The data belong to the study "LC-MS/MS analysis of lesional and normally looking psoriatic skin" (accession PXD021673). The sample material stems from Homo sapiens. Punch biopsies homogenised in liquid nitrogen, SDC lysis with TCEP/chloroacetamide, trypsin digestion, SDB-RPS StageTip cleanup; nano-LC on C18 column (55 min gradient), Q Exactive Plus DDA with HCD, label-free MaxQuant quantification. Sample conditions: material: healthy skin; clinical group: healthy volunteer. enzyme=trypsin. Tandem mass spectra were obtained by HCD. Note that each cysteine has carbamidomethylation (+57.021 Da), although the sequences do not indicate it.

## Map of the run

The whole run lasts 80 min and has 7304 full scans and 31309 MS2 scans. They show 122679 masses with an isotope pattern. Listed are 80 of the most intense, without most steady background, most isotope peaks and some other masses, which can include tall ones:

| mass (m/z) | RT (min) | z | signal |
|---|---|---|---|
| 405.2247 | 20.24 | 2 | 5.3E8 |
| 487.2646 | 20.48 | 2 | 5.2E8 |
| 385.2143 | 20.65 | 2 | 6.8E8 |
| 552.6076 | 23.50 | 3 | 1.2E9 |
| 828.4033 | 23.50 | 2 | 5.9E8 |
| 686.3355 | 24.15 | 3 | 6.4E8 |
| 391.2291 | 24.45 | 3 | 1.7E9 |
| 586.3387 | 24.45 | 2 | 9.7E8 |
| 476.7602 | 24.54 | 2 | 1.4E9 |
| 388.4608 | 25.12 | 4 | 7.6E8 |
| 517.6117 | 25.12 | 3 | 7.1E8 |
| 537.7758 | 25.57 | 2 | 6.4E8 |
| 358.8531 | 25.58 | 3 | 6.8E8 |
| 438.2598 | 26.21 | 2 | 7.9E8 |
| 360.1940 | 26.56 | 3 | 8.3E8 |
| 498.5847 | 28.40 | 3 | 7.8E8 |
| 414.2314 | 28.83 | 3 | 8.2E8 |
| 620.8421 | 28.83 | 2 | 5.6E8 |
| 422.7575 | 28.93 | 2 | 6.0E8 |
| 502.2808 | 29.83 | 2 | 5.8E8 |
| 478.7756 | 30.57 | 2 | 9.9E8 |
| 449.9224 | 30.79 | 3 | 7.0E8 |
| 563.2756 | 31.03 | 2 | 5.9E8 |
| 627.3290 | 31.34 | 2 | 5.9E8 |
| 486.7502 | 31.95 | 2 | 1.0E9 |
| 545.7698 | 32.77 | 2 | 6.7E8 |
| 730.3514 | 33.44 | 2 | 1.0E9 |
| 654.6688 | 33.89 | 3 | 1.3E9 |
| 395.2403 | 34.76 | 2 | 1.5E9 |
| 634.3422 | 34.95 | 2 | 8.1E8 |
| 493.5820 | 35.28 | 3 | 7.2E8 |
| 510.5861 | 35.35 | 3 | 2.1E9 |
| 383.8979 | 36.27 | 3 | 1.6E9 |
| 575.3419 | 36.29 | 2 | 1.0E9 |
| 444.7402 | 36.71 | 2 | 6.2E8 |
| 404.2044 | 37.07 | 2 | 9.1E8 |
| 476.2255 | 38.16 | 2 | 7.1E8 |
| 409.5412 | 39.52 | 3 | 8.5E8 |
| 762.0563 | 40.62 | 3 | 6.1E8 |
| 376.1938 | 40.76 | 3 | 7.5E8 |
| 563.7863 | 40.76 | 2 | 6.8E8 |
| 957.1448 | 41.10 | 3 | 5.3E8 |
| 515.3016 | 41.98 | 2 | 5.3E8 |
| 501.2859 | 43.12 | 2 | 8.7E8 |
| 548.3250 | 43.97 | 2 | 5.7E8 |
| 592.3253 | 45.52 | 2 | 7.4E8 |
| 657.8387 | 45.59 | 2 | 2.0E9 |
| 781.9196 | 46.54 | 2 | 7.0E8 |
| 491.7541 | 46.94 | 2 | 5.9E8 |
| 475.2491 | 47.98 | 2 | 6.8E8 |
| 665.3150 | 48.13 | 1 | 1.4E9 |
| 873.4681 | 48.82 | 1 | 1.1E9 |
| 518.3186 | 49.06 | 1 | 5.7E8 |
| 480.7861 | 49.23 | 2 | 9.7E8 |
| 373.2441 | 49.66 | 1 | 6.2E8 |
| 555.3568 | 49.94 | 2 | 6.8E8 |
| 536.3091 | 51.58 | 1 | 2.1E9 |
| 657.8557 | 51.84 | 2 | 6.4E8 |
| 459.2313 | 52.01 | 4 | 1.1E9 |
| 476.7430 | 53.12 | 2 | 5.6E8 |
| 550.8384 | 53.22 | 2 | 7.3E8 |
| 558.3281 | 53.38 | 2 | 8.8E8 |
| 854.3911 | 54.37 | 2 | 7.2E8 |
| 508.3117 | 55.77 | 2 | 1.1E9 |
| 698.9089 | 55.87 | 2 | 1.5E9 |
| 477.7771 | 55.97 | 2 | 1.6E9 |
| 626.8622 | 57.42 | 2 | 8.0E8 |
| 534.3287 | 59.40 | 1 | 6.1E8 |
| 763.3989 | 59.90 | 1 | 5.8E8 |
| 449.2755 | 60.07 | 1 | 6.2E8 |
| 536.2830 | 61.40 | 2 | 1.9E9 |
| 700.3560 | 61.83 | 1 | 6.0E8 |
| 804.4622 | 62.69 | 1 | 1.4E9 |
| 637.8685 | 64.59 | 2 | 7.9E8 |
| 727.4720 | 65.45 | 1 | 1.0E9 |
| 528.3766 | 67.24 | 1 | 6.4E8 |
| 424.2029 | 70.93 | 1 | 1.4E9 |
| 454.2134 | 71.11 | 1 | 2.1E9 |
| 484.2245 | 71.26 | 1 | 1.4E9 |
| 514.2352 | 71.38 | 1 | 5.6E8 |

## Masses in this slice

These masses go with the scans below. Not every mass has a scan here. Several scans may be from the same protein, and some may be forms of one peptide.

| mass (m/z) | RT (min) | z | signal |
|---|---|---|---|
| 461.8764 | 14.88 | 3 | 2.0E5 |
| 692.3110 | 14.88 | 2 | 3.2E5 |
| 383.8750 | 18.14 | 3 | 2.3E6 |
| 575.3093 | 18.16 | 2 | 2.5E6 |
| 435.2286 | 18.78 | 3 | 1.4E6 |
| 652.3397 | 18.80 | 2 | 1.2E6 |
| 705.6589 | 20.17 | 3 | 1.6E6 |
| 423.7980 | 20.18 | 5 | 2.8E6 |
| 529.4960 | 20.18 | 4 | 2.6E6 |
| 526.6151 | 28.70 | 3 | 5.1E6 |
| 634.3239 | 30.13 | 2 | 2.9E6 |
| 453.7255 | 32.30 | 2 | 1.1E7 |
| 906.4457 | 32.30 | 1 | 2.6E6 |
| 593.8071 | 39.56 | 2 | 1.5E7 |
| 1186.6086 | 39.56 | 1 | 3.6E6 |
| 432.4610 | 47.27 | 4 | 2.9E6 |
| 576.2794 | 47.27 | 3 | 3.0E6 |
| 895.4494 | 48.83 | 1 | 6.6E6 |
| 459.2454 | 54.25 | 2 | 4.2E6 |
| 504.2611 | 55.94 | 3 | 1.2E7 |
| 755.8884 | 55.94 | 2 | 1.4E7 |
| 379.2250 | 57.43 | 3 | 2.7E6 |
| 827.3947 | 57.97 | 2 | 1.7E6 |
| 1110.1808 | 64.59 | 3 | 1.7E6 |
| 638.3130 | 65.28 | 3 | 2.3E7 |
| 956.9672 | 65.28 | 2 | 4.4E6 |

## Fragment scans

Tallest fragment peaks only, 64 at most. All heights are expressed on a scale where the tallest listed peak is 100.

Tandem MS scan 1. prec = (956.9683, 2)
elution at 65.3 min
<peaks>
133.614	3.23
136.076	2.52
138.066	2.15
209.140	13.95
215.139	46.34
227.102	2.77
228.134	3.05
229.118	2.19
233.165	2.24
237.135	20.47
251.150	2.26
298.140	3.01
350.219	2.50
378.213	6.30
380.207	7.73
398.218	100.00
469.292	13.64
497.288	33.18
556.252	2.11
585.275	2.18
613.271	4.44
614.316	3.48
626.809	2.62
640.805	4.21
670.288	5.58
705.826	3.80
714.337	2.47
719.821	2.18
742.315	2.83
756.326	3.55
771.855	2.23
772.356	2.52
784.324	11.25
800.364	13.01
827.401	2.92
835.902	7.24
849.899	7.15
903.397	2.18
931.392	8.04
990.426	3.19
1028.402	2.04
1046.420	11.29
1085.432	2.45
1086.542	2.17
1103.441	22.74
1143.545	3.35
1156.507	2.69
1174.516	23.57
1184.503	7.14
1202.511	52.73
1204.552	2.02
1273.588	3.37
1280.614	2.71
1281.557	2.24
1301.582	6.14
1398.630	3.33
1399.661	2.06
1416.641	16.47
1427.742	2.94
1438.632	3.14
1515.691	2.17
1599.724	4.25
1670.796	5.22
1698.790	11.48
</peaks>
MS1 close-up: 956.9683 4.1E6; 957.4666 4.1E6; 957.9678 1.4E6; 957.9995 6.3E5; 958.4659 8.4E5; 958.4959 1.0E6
Assignment: FLHVPDTFEGHFDGVPV - near certain
Source protein: Inter-alpha-trypsin inhibitor heavy chain H2 (ITIH2, P19823)
Labelled peaks: 209.140 int(HV-CO); 215.139 y2; 233.165 a2; 237.135 int(HV); 251.150 int(LH); 350.219 int(LHV); 380.207 b3-H2O; 398.218 b3; 469.292 a4; 497.288 b4; 640.805 b11^2; 714.337 b12^2; 771.855 b13^2; 772.356 b13^2 iso1; 800.364 b14^2; 827.401 y8; 849.899 b15^2; 1143.545 b10; 1204.552 y11; 1280.614 b11; 1301.582 y12-H2O; 1398.630 y13-H2O; 1416.641 y13; 1599.724 b14; 1670.796 a15; 1698.790 b15

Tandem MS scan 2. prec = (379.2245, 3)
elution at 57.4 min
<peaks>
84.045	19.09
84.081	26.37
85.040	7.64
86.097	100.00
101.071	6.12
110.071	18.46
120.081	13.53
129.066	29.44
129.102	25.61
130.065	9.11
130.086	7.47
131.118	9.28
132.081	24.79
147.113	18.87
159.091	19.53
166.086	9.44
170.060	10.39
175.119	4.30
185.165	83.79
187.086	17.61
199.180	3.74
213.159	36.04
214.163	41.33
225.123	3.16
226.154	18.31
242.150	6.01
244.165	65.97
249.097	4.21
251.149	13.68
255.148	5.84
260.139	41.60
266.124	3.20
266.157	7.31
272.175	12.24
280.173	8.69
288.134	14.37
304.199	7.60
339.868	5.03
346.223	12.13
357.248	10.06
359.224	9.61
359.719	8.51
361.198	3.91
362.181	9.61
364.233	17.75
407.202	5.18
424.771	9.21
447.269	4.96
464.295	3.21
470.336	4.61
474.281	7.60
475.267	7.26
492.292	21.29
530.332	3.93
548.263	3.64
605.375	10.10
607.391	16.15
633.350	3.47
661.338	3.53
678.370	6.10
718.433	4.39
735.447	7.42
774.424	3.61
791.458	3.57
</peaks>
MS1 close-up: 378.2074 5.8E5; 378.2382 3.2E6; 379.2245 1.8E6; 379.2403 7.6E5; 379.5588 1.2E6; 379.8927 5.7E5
Assignment: TWIQHLIPK - near certain
Source protein: Proteasome activator complex subunit 2 (PSME2, Q9UL46)
Labelled peaks: 84.045 imm Q-NH3; 84.081 imm K-NH3; 86.097 imm L/I; 101.071 imm Q; 110.071 imm H; 129.102 y1-H2O; 130.086 y1-NH3; 147.113 y1; 159.091 imm W; 226.154 y2-H2O; 244.165 y2; 260.139 a2; 288.134 b2; 304.199 y5^2; 357.248 y3; 359.719 y6-NH3^2; 364.233 int(HLI); 424.771 y7^2; 470.336 y4; 492.292 int(IQHL); 607.391 y5; 735.447 y6

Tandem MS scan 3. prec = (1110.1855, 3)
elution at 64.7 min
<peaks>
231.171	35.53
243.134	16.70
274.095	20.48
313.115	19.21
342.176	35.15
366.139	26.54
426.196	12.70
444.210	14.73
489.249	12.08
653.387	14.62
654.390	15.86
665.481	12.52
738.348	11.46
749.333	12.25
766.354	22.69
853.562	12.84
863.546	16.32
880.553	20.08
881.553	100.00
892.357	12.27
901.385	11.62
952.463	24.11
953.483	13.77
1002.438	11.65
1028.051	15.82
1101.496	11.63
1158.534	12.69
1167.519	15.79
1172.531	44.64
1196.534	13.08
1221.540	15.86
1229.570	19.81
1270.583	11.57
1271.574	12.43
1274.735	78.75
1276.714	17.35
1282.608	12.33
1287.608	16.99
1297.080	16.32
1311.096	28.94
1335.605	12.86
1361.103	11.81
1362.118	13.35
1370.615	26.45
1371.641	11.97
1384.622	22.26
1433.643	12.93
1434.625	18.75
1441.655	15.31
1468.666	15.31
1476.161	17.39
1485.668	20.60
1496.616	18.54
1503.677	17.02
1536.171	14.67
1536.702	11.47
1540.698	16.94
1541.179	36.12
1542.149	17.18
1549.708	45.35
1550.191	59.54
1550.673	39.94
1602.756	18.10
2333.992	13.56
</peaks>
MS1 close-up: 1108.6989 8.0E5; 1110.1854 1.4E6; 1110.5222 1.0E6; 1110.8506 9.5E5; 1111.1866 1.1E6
Assignment: NVQFNYPHTSVTDVTQNNFHNYFGGSEIV - near certain
Source protein: Inter-alpha-trypsin inhibitor heavy chain H2 (ITIH2, P19823)
Labelled peaks: 231.171 y2; 342.176 b3; 444.210 int(DVTQ); 489.249 b4; 749.333 y13^2; 766.354 b6; 1101.496 b9; 1172.531 b20^2; 1229.570 b21^2; 1270.583 b11-NH3; 1287.608 b11; 1311.096 b22^2; 1371.641 b12-NH3; 1384.622 b23^2; 1441.655 b25^2; 1476.161 b26-H2O^2; 1485.668 b13-H2O; 1503.677 b13; 1540.698 b27-H2O^2; 1541.179 b27-NH3^2; 1549.708 b27^2; 1602.756 b14

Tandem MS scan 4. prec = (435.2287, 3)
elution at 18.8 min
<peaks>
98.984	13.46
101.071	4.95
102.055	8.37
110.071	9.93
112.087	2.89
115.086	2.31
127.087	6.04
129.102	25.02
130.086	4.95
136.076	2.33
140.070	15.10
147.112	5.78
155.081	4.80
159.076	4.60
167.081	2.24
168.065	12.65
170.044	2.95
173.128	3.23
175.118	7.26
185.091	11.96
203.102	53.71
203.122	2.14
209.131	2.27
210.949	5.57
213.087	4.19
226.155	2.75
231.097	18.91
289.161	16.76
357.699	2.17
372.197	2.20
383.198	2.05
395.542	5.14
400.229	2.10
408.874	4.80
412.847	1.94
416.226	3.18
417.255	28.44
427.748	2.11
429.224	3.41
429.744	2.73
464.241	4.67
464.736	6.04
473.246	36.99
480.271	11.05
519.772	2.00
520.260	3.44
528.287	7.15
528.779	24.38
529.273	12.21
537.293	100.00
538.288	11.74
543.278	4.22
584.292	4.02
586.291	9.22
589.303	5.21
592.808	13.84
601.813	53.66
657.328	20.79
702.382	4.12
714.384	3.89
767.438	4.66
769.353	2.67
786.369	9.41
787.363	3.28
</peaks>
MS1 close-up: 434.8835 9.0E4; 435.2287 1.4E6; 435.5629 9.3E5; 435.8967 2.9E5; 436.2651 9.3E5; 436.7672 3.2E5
Assignment: TENTRLGDNRK - near certain
Source protein: Filaggrin (FLG, P20930)
Labelled peaks: 102.055 imm E; 112.087 imm R-NH3; 129.102 y1-H2O; 130.086 y1-NH3; 147.112 y1; 203.102 a2; 209.131 y3^2; 213.087 b2-H2O; 231.097 b2; 372.197 int(NTR); 400.229 y3-NH3; 417.255 y3; 429.224 parent-H2O^3; 429.744 y7^2; 480.271 y8^2; 528.287 y9-H2O^2; 528.779 y9-NH3^2; 537.293 y9^2; 589.303 y5; 592.808 y10-H2O^2; 601.813 y10^2; 702.382 y6

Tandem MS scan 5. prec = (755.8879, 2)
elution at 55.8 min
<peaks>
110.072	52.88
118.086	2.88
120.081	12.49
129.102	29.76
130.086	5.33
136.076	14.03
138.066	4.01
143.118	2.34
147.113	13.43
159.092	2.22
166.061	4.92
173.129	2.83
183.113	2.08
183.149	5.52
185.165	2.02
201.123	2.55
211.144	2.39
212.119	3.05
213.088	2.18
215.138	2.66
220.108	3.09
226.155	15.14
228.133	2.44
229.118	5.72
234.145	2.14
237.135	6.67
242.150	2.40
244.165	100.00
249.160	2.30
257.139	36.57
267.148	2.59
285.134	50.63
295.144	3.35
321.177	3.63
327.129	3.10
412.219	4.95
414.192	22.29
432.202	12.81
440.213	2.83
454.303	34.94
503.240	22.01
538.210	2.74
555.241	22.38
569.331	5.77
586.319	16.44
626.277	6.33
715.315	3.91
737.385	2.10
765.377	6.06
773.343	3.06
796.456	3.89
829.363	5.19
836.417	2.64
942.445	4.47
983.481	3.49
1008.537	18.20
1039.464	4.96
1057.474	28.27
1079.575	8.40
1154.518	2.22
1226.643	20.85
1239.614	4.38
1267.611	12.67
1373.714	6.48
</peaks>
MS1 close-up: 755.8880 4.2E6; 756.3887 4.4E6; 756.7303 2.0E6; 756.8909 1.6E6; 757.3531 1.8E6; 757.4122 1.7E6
Assignment: HFFAPDNLDPIPK - near certain
Source protein: Inter-alpha-trypsin inhibitor heavy chain H2 (ITIH2, P19823)
Labelled peaks: 110.072 imm H; 120.081 imm F; 129.102 y1-H2O; 130.086 y1-NH3; 147.113 y1; 183.149 int(PI-CO); 201.123 int(LD-CO); 211.144 int(PI); 213.088 int(PD); 226.155 y2-H2O; 228.133 int(NL); 229.118 int(LD); 244.165 y2; 257.139 a2; 267.148 int(FF-CO); 285.134 b2; 295.144 int(FF); 327.129 int(PDN); 414.192 b3-H2O; 432.202 b3; 440.213 int(PDNL); 454.303 y4; 503.240 b4; 555.241 int(PDNLD); 569.331 y5; 715.315 b6; 796.456 y7; 829.363 b7; 942.445 b8; 1008.537 y9; 1039.464 b9-H2O; 1057.474 b9; 1079.575 y10; 1154.518 b10; 1226.643 y11; 1239.614 a11; 1267.611 b11; 1373.714 y12

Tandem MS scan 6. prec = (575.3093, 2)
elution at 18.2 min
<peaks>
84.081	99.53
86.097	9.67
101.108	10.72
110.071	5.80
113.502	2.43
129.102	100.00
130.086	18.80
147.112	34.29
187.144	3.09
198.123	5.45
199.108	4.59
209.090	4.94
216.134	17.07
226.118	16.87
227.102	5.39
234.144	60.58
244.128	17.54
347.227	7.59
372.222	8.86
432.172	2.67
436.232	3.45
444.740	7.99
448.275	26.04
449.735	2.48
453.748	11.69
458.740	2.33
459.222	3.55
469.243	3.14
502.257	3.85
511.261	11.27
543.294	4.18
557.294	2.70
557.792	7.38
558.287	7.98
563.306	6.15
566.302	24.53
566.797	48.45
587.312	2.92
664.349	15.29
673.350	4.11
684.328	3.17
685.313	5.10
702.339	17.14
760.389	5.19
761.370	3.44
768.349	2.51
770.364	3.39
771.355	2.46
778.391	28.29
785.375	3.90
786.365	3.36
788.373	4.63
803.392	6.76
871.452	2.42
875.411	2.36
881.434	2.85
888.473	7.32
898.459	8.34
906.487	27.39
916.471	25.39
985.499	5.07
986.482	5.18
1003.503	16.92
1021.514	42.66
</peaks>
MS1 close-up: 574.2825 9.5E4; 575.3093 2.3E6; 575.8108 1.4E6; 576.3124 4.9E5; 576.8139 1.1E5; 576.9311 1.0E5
Assignment: KDKNTDTLSK - near certain
Source protein: Filaggrin (FLG, P20930)
Labelled peaks: 84.081 imm K-NH3; 86.097 imm L/I; 101.108 a1; 129.102 y1-H2O; 130.086 y1-NH3; 147.112 y1; 216.134 a2; 226.118 b2-H2O; 227.102 b2-NH3; 234.144 y2; 244.128 b2; 347.227 y3; 372.222 b3; 432.172 int(NTDT); 444.740 y8-H2O^2; 448.275 y4; 449.735 b8-H2O^2; 453.748 y8^2; 458.740 b8^2; 469.243 b4-NH3; 502.257 b9^2; 511.261 y9^2; 563.306 y5; 566.302 parent-H2O^2; 566.797 parent-NH3^2; 587.312 b5; 664.349 y6; 684.328 b6-H2O; 685.313 b6-NH3; 702.339 b6; 760.389 y7-H2O; 761.370 y7-NH3; 778.391 y7; 785.375 b7-H2O; 786.365 b7-NH3; 803.392 b7; 888.473 y8-H2O; 898.459 b8-H2O; 906.487 y8; 916.471 b8; 985.499 b9-H2O; 986.482 b9-NH3; 1003.503 b9; 1021.514 y9

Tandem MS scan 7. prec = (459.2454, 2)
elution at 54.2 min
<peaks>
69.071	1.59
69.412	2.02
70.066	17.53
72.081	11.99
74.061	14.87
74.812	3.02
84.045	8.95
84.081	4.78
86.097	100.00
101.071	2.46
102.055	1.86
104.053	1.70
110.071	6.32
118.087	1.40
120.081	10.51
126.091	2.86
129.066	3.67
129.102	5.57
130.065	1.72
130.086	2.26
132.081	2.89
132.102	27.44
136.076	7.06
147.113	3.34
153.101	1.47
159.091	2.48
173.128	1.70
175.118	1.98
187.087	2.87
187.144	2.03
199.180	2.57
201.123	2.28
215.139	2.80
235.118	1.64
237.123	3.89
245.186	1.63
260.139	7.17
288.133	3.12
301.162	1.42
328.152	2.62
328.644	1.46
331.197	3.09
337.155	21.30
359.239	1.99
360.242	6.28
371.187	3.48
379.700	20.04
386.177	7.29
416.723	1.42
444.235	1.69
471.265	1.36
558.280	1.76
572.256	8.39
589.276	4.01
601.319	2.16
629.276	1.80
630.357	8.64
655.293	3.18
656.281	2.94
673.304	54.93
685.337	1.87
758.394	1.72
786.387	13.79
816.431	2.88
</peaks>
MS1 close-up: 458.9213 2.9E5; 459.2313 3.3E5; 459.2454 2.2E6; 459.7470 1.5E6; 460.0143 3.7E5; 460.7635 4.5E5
Assignment: TWRNDLI - near certain
Source protein: Inter-alpha-trypsin inhibitor heavy chain H2 (ITIH2, P19823)
Labelled peaks: 74.061 a1; 86.097 imm L/I; 132.102 y1; 159.091 imm W; 245.186 y2; 260.139 a2; 288.133 b2; 328.152 b5-H2O^2; 328.644 b5-NH3^2; 337.155 b5^2; 386.177 int(RND); 444.235 b3; 558.280 b4; 572.256 int(WRND); 630.357 y5; 655.293 b5-H2O; 656.281 b5-NH3; 673.304 b5; 758.394 a6; 786.387 b6; 816.431 y6

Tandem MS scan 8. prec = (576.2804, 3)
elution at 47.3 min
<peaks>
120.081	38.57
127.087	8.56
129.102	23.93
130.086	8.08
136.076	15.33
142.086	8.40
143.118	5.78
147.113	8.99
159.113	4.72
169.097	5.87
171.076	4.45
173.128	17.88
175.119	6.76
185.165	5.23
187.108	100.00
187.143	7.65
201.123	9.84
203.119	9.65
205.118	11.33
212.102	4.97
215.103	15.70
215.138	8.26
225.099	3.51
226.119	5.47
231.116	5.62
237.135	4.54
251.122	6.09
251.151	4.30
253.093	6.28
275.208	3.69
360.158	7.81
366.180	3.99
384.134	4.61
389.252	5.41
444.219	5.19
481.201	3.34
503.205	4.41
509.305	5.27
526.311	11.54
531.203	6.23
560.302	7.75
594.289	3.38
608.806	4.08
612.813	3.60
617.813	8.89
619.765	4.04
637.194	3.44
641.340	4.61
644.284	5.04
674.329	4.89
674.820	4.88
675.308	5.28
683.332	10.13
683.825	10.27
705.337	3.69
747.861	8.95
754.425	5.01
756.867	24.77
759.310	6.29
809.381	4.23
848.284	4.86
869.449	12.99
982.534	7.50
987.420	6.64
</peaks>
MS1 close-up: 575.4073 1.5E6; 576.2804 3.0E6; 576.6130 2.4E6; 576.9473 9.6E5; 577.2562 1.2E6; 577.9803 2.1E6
Assignment: DVFMDHLDIDHNKK - near certain
Source protein: Filaggrin (FLG, P20930)
Labelled peaks: 120.081 imm F; 129.102 y1-H2O; 130.086 y1-NH3; 147.113 y1; 187.108 a2; 215.103 b2; 225.099 int(DH-CO); 251.151 int(HL); 253.093 int(DH); 275.208 y2; 366.180 int(DHL); 384.134 int(MDH); 389.252 y3; 526.311 y4; 531.203 int(FMDH); 560.302 y9^2; 608.806 y10-H2O^2; 617.813 y10^2; 641.340 y5; 674.329 y11-H2O^2; 674.820 y11-NH3^2; 683.332 y11^2; 747.861 y12-H2O^2; 754.425 y6; 756.867 y12^2; 869.449 y7; 982.534 y8

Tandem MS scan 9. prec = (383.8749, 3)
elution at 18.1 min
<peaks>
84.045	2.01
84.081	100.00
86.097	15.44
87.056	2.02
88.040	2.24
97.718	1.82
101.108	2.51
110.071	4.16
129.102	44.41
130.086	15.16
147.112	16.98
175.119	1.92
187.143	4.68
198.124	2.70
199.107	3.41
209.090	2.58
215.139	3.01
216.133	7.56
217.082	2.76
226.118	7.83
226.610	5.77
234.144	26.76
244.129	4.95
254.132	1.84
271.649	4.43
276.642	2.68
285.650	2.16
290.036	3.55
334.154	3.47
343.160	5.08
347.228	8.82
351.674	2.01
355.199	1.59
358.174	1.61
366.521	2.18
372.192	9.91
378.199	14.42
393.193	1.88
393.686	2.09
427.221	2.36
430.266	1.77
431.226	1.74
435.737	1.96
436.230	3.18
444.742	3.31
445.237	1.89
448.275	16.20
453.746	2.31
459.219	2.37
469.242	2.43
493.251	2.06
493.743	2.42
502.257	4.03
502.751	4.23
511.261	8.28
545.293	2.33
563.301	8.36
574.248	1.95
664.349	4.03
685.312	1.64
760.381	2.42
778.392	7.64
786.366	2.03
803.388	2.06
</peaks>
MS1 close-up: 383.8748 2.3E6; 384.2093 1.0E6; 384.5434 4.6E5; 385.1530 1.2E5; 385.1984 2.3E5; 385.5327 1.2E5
Same neutral mass as scan 6, in a different charge state and at about the same time. The peaks in common include scan 6's y2, y3, y4, y5, y6, y7, y8^2 and y9^2.
Assignment: KDKNTDTLSK - near certain
Source protein: Filaggrin (FLG, P20930)
Labelled peaks: 84.081 imm K-NH3; 86.097 imm L/I; 87.056 imm N; 88.040 imm D; 101.108 a1; 129.102 y1-H2O; 130.086 y1-NH3; 147.112 y1; 187.143 int(TL-CO); 215.139 int(TL); 216.133 a2; 217.082 int(TD); 226.118 b2-H2O; 234.144 y2; 244.129 b2; 285.650 b5-NH3^2; 343.160 b6-NH3^2; 347.228 y3; 351.674 b6^2; 355.199 b3-NH3; 358.174 int(DKN); 378.199 parent-NH3^3; 393.193 b7-H2O^2; 393.686 b7-NH3^2; 430.266 y4-H2O; 444.742 y8-H2O^2; 445.237 y8-NH3^2; 448.275 y4; 453.746 y8^2; 459.219 int(DKNT); 469.242 b4-NH3; 493.251 b9-H2O^2; 493.743 b9-NH3^2; 502.257 b9^2; 502.751 y9-NH3^2; 511.261 y9^2; 545.293 y5-H2O; 563.301 y5; 664.349 y6; 685.312 b6-NH3; 760.381 y7-H2O; 778.392 y7; 786.366 b7-NH3; 803.388 b7

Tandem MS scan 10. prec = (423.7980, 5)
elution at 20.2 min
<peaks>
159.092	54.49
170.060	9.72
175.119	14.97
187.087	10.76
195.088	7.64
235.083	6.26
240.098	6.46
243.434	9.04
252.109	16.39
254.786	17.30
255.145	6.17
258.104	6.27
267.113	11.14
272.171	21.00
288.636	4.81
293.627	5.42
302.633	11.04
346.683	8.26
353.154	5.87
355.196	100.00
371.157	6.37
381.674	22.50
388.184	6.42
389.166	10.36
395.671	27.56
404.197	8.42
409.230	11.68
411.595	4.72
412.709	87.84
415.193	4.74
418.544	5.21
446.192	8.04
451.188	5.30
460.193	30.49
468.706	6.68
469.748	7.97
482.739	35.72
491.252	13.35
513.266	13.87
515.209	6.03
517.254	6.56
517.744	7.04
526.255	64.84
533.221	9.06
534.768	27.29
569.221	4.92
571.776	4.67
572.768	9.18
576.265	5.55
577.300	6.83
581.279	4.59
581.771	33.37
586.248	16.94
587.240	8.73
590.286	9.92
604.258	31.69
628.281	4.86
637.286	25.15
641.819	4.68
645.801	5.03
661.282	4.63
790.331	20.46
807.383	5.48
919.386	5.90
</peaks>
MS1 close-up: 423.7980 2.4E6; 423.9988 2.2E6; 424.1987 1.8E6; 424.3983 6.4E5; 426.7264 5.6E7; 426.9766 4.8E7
Assignment: NHHGSAWEQSR(+0.98)DGSRHPR - very likely
Source protein: Filaggrin (FLG, P20930)
Labelled peaks: 159.092 imm W; 175.119 y1; 195.088 b3^2; 235.083 b2-NH3; 252.109 b2; 255.145 y2-NH3; 267.113 b5^2; 272.171 y2; 293.627 b6-H2O^2; 302.633 b6^2; 346.683 y6-NH3^2; 353.154 int(HGSA); 355.196 y6^2; 371.157 b3-H2O; 389.166 b3; 395.671 b7^2; 404.197 y7-NH3^2; 409.230 y3; 412.709 y7^2; 446.192 b4; 451.188 b8-H2O^2; 460.193 b8^2; 482.739 y8-NH3^2; 491.252 y8^2; 515.209 b5-H2O; 526.255 y9-NH3^2; 533.221 b5; 534.768 y9^2; 576.265 y15^3; 586.248 b6-H2O; 590.286 y10-NH3^2; 604.258 b6; 790.331 b7; 807.383 y7-NH3; 919.386 b8

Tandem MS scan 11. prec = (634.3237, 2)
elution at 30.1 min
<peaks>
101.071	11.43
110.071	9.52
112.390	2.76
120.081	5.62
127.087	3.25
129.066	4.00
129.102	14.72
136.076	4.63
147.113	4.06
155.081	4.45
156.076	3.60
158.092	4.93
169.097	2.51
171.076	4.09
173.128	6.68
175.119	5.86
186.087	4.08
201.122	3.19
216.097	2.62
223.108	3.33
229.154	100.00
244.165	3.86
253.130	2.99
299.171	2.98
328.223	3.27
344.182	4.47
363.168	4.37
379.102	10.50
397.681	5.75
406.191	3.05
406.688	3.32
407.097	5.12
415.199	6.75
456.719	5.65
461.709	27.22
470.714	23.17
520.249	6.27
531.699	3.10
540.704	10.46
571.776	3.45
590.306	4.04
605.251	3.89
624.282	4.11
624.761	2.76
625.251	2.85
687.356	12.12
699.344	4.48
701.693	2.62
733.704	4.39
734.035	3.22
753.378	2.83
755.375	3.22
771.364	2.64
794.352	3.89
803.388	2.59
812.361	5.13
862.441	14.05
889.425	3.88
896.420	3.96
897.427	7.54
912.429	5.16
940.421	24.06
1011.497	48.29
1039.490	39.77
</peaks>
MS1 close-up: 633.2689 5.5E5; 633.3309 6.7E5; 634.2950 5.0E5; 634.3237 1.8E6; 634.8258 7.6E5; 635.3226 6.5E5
Assignment: SRHENTSQVPL - near certain
Source protein: Filaggrin (FLG, P20930)
Labelled peaks: 101.071 imm Q; 110.071 imm H; 216.097 int(NT); 229.154 y2; 328.223 y3; 363.168 b6^2; 397.681 b7-H2O^2; 406.688 b7^2; 461.709 b8-H2O^2; 470.714 b8^2; 520.249 b9^2; 624.282 b5; 794.352 b7-H2O; 812.361 b7; 912.429 a8; 940.421 b8; 1011.497 a9; 1039.490 b9

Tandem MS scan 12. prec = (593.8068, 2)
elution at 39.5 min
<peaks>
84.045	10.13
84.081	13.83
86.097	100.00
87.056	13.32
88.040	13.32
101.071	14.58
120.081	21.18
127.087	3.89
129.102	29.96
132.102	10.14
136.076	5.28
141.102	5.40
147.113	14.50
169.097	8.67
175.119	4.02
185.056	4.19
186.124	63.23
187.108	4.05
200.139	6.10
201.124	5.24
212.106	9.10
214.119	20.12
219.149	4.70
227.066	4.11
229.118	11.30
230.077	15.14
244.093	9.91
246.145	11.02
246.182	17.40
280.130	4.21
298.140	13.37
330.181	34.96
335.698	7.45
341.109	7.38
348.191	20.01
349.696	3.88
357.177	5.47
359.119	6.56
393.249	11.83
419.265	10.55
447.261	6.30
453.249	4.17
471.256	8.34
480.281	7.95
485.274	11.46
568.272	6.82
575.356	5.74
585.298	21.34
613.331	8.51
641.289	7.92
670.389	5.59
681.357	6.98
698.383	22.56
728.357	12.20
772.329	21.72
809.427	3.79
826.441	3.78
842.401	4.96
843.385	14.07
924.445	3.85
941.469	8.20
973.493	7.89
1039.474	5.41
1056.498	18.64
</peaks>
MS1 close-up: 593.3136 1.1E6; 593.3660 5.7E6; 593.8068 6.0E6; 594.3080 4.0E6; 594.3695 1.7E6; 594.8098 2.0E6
Assignment: NVKENIQDNI - near certain
Source protein: Inter-alpha-trypsin inhibitor heavy chain H2 (ITIH2, P19823)
Labelled peaks: 84.045 imm E-H2O; 84.081 imm K-NH3; 86.097 imm L/I; 87.056 a1; 88.040 imm D; 101.071 imm Q; 132.102 y1; 186.124 a2; 214.119 b2; 229.118 y2-NH3; 230.077 int(DN); 244.093 int(EN); 246.145 y2; 349.696 b6^2; 357.177 int(ENI); 453.249 b4-H2O; 471.256 b4; 485.274 int(KENI); 568.272 b5-NH3; 585.298 b5; 670.389 a6; 681.357 b6-NH3; 698.383 b6; 826.441 b7; 924.445 b8-NH3; 941.469 b8; 973.493 y8

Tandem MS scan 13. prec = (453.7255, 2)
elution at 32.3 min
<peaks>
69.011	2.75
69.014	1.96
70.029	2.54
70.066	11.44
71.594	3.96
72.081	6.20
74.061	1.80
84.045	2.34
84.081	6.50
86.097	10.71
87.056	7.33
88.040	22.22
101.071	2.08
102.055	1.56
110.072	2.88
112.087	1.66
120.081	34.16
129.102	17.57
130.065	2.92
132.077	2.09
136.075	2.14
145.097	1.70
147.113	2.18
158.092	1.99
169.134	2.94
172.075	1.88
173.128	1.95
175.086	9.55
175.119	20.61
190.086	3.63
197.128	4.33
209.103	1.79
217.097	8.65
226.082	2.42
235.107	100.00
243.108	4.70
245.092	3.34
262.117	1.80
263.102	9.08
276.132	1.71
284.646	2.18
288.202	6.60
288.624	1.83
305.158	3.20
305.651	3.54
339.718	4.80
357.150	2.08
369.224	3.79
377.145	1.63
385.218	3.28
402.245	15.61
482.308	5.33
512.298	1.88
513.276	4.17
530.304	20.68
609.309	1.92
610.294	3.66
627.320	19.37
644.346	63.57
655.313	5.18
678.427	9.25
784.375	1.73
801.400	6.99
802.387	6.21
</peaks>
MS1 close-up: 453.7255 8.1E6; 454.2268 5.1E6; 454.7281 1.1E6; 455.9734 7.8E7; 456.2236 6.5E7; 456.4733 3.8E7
Assignment: DFNQNIR - near certain
Source protein: Inter-alpha-trypsin inhibitor heavy chain H2 (ITIH2, P19823)
Labelled peaks: 84.045 imm Q-NH3; 86.097 imm L/I; 87.056 imm N; 88.040 a1; 101.071 imm Q; 112.087 imm R-NH3; 120.081 imm F; 158.092 y1-NH3; 175.119 y1; 235.107 a2; 243.108 int(NQ); 245.092 b2-H2O; 262.117 int(FN); 263.102 b2; 288.202 y2; 357.150 int(NQN); 377.145 b3; 385.218 y3-NH3; 402.245 y3; 513.276 y4-NH3; 530.304 y4; 627.320 y5-NH3; 644.346 y5

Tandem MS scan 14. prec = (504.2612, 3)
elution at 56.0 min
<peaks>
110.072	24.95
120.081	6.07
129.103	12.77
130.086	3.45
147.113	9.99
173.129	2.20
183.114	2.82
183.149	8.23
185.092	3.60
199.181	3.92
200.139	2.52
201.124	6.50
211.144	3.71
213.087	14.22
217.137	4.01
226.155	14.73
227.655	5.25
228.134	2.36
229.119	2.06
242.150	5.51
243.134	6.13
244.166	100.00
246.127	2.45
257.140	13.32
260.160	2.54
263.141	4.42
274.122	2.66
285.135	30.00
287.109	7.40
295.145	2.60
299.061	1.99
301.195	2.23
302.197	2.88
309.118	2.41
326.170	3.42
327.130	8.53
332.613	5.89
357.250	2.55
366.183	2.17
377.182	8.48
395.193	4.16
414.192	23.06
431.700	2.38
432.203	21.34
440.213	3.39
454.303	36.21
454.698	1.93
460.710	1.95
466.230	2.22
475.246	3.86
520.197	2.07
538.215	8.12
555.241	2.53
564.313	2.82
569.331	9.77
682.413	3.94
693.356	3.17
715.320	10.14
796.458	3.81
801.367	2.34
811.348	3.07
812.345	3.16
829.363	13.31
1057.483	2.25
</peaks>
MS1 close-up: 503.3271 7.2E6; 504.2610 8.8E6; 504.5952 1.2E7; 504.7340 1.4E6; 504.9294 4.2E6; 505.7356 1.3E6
The same neutral mass as scan 5, at another charge and at about the same time. Shared peaks include that scan's b6, b7, b9, y1, y2, y4, y5 and y7.
Assignment: HFFAPDNLDPIPK - near certain
Source protein: Inter-alpha-trypsin inhibitor heavy chain H2 (ITIH2, P19823)
Labelled peaks: 110.072 imm H; 120.081 imm F; 129.103 y1-H2O; 130.086 y1-NH3; 147.113 y1; 183.149 int(PI-CO); 185.092 int(PD-CO); 200.139 int(NL-CO); 201.124 int(LD-CO); 211.144 int(PI); 213.087 int(PD); 226.155 y2-H2O; 227.655 y4^2; 228.134 int(NL); 229.119 int(LD); 244.166 y2; 257.140 a2; 285.135 b2; 295.145 int(FF); 326.170 int(LDP); 327.130 int(PDN); 357.250 y3; 366.183 int(FFA); 414.192 b3-H2O; 432.203 b3; 440.213 int(PDNL); 454.303 y4; 555.241 int(PDNLD); 569.331 y5; 682.413 y6; 715.320 b6; 796.458 y7; 801.367 a7; 811.348 b7-H2O; 812.345 b7-H2O iso1; 829.363 b7; 1057.483 b9

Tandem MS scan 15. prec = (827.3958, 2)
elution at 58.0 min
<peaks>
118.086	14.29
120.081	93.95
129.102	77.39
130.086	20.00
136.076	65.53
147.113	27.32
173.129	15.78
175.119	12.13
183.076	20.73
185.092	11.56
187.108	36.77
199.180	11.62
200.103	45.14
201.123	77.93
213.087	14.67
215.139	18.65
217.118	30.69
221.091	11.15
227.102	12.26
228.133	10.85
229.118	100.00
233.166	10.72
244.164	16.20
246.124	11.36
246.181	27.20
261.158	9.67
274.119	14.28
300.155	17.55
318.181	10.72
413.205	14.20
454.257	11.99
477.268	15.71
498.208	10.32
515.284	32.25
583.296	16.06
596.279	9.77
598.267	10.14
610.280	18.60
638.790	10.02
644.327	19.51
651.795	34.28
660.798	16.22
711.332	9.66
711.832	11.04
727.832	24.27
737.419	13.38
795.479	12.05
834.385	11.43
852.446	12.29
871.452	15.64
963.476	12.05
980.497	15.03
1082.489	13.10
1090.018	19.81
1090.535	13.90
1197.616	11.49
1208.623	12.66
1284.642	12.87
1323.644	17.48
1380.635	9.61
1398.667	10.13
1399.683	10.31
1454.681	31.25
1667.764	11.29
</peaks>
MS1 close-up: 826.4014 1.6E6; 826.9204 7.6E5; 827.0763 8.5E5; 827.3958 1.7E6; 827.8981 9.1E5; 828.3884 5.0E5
Assignment: AQMDDLQDFLSKDK - near certain
Source protein: Inter-alpha-trypsin inhibitor heavy chain H2 (ITIH2, P19823)
Labelled peaks: 120.081 imm F; 129.102 y1-H2O; 130.086 y1-NH3; 147.113 y1; 183.076 b2-NH3; 200.103 b2; 477.268 y4; 737.419 y6; 852.446 y7; 963.476 y8-NH3; 980.497 y8; 1208.623 y10; 1323.644 y11; 1454.681 y12

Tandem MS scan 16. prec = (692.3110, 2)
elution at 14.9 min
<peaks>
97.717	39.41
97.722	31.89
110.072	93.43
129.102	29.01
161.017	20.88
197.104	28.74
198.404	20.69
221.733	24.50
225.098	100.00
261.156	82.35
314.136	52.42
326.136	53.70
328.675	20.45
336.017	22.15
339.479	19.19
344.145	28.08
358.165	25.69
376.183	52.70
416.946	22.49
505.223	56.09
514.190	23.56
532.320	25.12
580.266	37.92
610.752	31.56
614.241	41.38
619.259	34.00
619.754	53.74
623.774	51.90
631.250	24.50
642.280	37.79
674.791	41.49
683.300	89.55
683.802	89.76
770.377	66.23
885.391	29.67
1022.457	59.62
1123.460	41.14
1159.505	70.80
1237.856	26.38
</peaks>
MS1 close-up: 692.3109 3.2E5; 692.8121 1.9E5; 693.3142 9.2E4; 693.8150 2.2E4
Assignment: HSHHDKHEDNK - near certain
Source protein: Filaggrin (FLG, P20930)
Labelled peaks: 110.072 imm H; 129.102 y1-H2O; 197.104 a2; 225.098 b2; 261.156 y2; 344.145 b3-H2O; 376.183 y3; 505.223 y4; 580.266 y9^2; 610.752 b10-NH3^2; 614.241 b5; 619.259 b10^2; 623.774 y10^2; 642.280 y5; 683.300 parent-H2O^2; 683.802 parent-NH3^2; 770.377 y6; 885.391 y7; 1022.457 y8; 1123.460 b9; 1159.505 y9

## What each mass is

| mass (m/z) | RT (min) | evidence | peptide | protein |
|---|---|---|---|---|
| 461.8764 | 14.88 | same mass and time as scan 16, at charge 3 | HSHHDKHEDNK | FLG |
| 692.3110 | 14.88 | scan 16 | HSHHDKHEDNK | FLG |
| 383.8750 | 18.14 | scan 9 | KDKNTDTLSK | FLG |
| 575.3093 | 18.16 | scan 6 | KDKNTDTLSK | FLG |
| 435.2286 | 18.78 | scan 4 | TENTRLGDNRK | FLG |
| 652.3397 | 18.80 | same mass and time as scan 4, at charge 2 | TENTRLGDNRK | FLG |
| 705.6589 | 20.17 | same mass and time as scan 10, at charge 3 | NHHGSAWEQSR(+0.98)DGSRHPR | FLG |
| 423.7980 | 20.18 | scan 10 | NHHGSAWEQSR(+0.98)DGSRHPR | FLG |
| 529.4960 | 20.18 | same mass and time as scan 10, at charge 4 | NHHGSAWEQSR(+0.98)DGSRHPR | FLG |
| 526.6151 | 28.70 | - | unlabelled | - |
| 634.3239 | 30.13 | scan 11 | SRHENTSQVPL | FLG |
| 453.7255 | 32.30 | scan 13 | DFNQNIR | ITIH2 |
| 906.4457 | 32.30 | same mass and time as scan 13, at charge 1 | DFNQNIR | ITIH2 |
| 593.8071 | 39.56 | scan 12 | NVKENIQDNI | ITIH2 |
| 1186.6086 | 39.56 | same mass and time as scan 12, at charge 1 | NVKENIQDNI | ITIH2 |
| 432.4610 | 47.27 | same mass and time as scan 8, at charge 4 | DVFMDHLDIDHNKK | FLG |
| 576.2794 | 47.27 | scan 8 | DVFMDHLDIDHNKK | FLG |
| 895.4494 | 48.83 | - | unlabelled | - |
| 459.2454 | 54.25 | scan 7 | TWRNDLI | ITIH2 |
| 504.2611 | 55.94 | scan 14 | HFFAPDNLDPIPK | ITIH2 |
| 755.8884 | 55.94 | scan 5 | HFFAPDNLDPIPK | ITIH2 |
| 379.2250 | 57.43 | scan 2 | TWIQHLIPK | PSME2 |
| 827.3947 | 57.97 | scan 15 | AQMDDLQDFLSKDK | ITIH2 |
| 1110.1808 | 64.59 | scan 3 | NVQFNYPHTSVTDVTQNNFHNYFGGSEIV | ITIH2 |
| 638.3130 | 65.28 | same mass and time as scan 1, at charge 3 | FLHVPDTFEGHFDGVPV | ITIH2 |
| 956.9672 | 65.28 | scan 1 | FLHVPDTFEGHFDGVPV | ITIH2 |

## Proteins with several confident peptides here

- Scans 1, 3, 5, 7, 12, 13, 14 and 15: 7 peptides of Inter-alpha-trypsin inhibitor heavy chain H2 (ITIH2, P19823). These scans cover residues 223-239, 297-309, 350-363, 437-446, 500-528 and 560-573 of its 946 residues.
- Scans 4, 6, 8, 9, 10, 11 and 16: 6 peptides of Filaggrin (FLG, P20930). These scans cover residues 21-30, 55-68, 104-114, 188-198, 274-284 and 320-337 of its 4061 residues.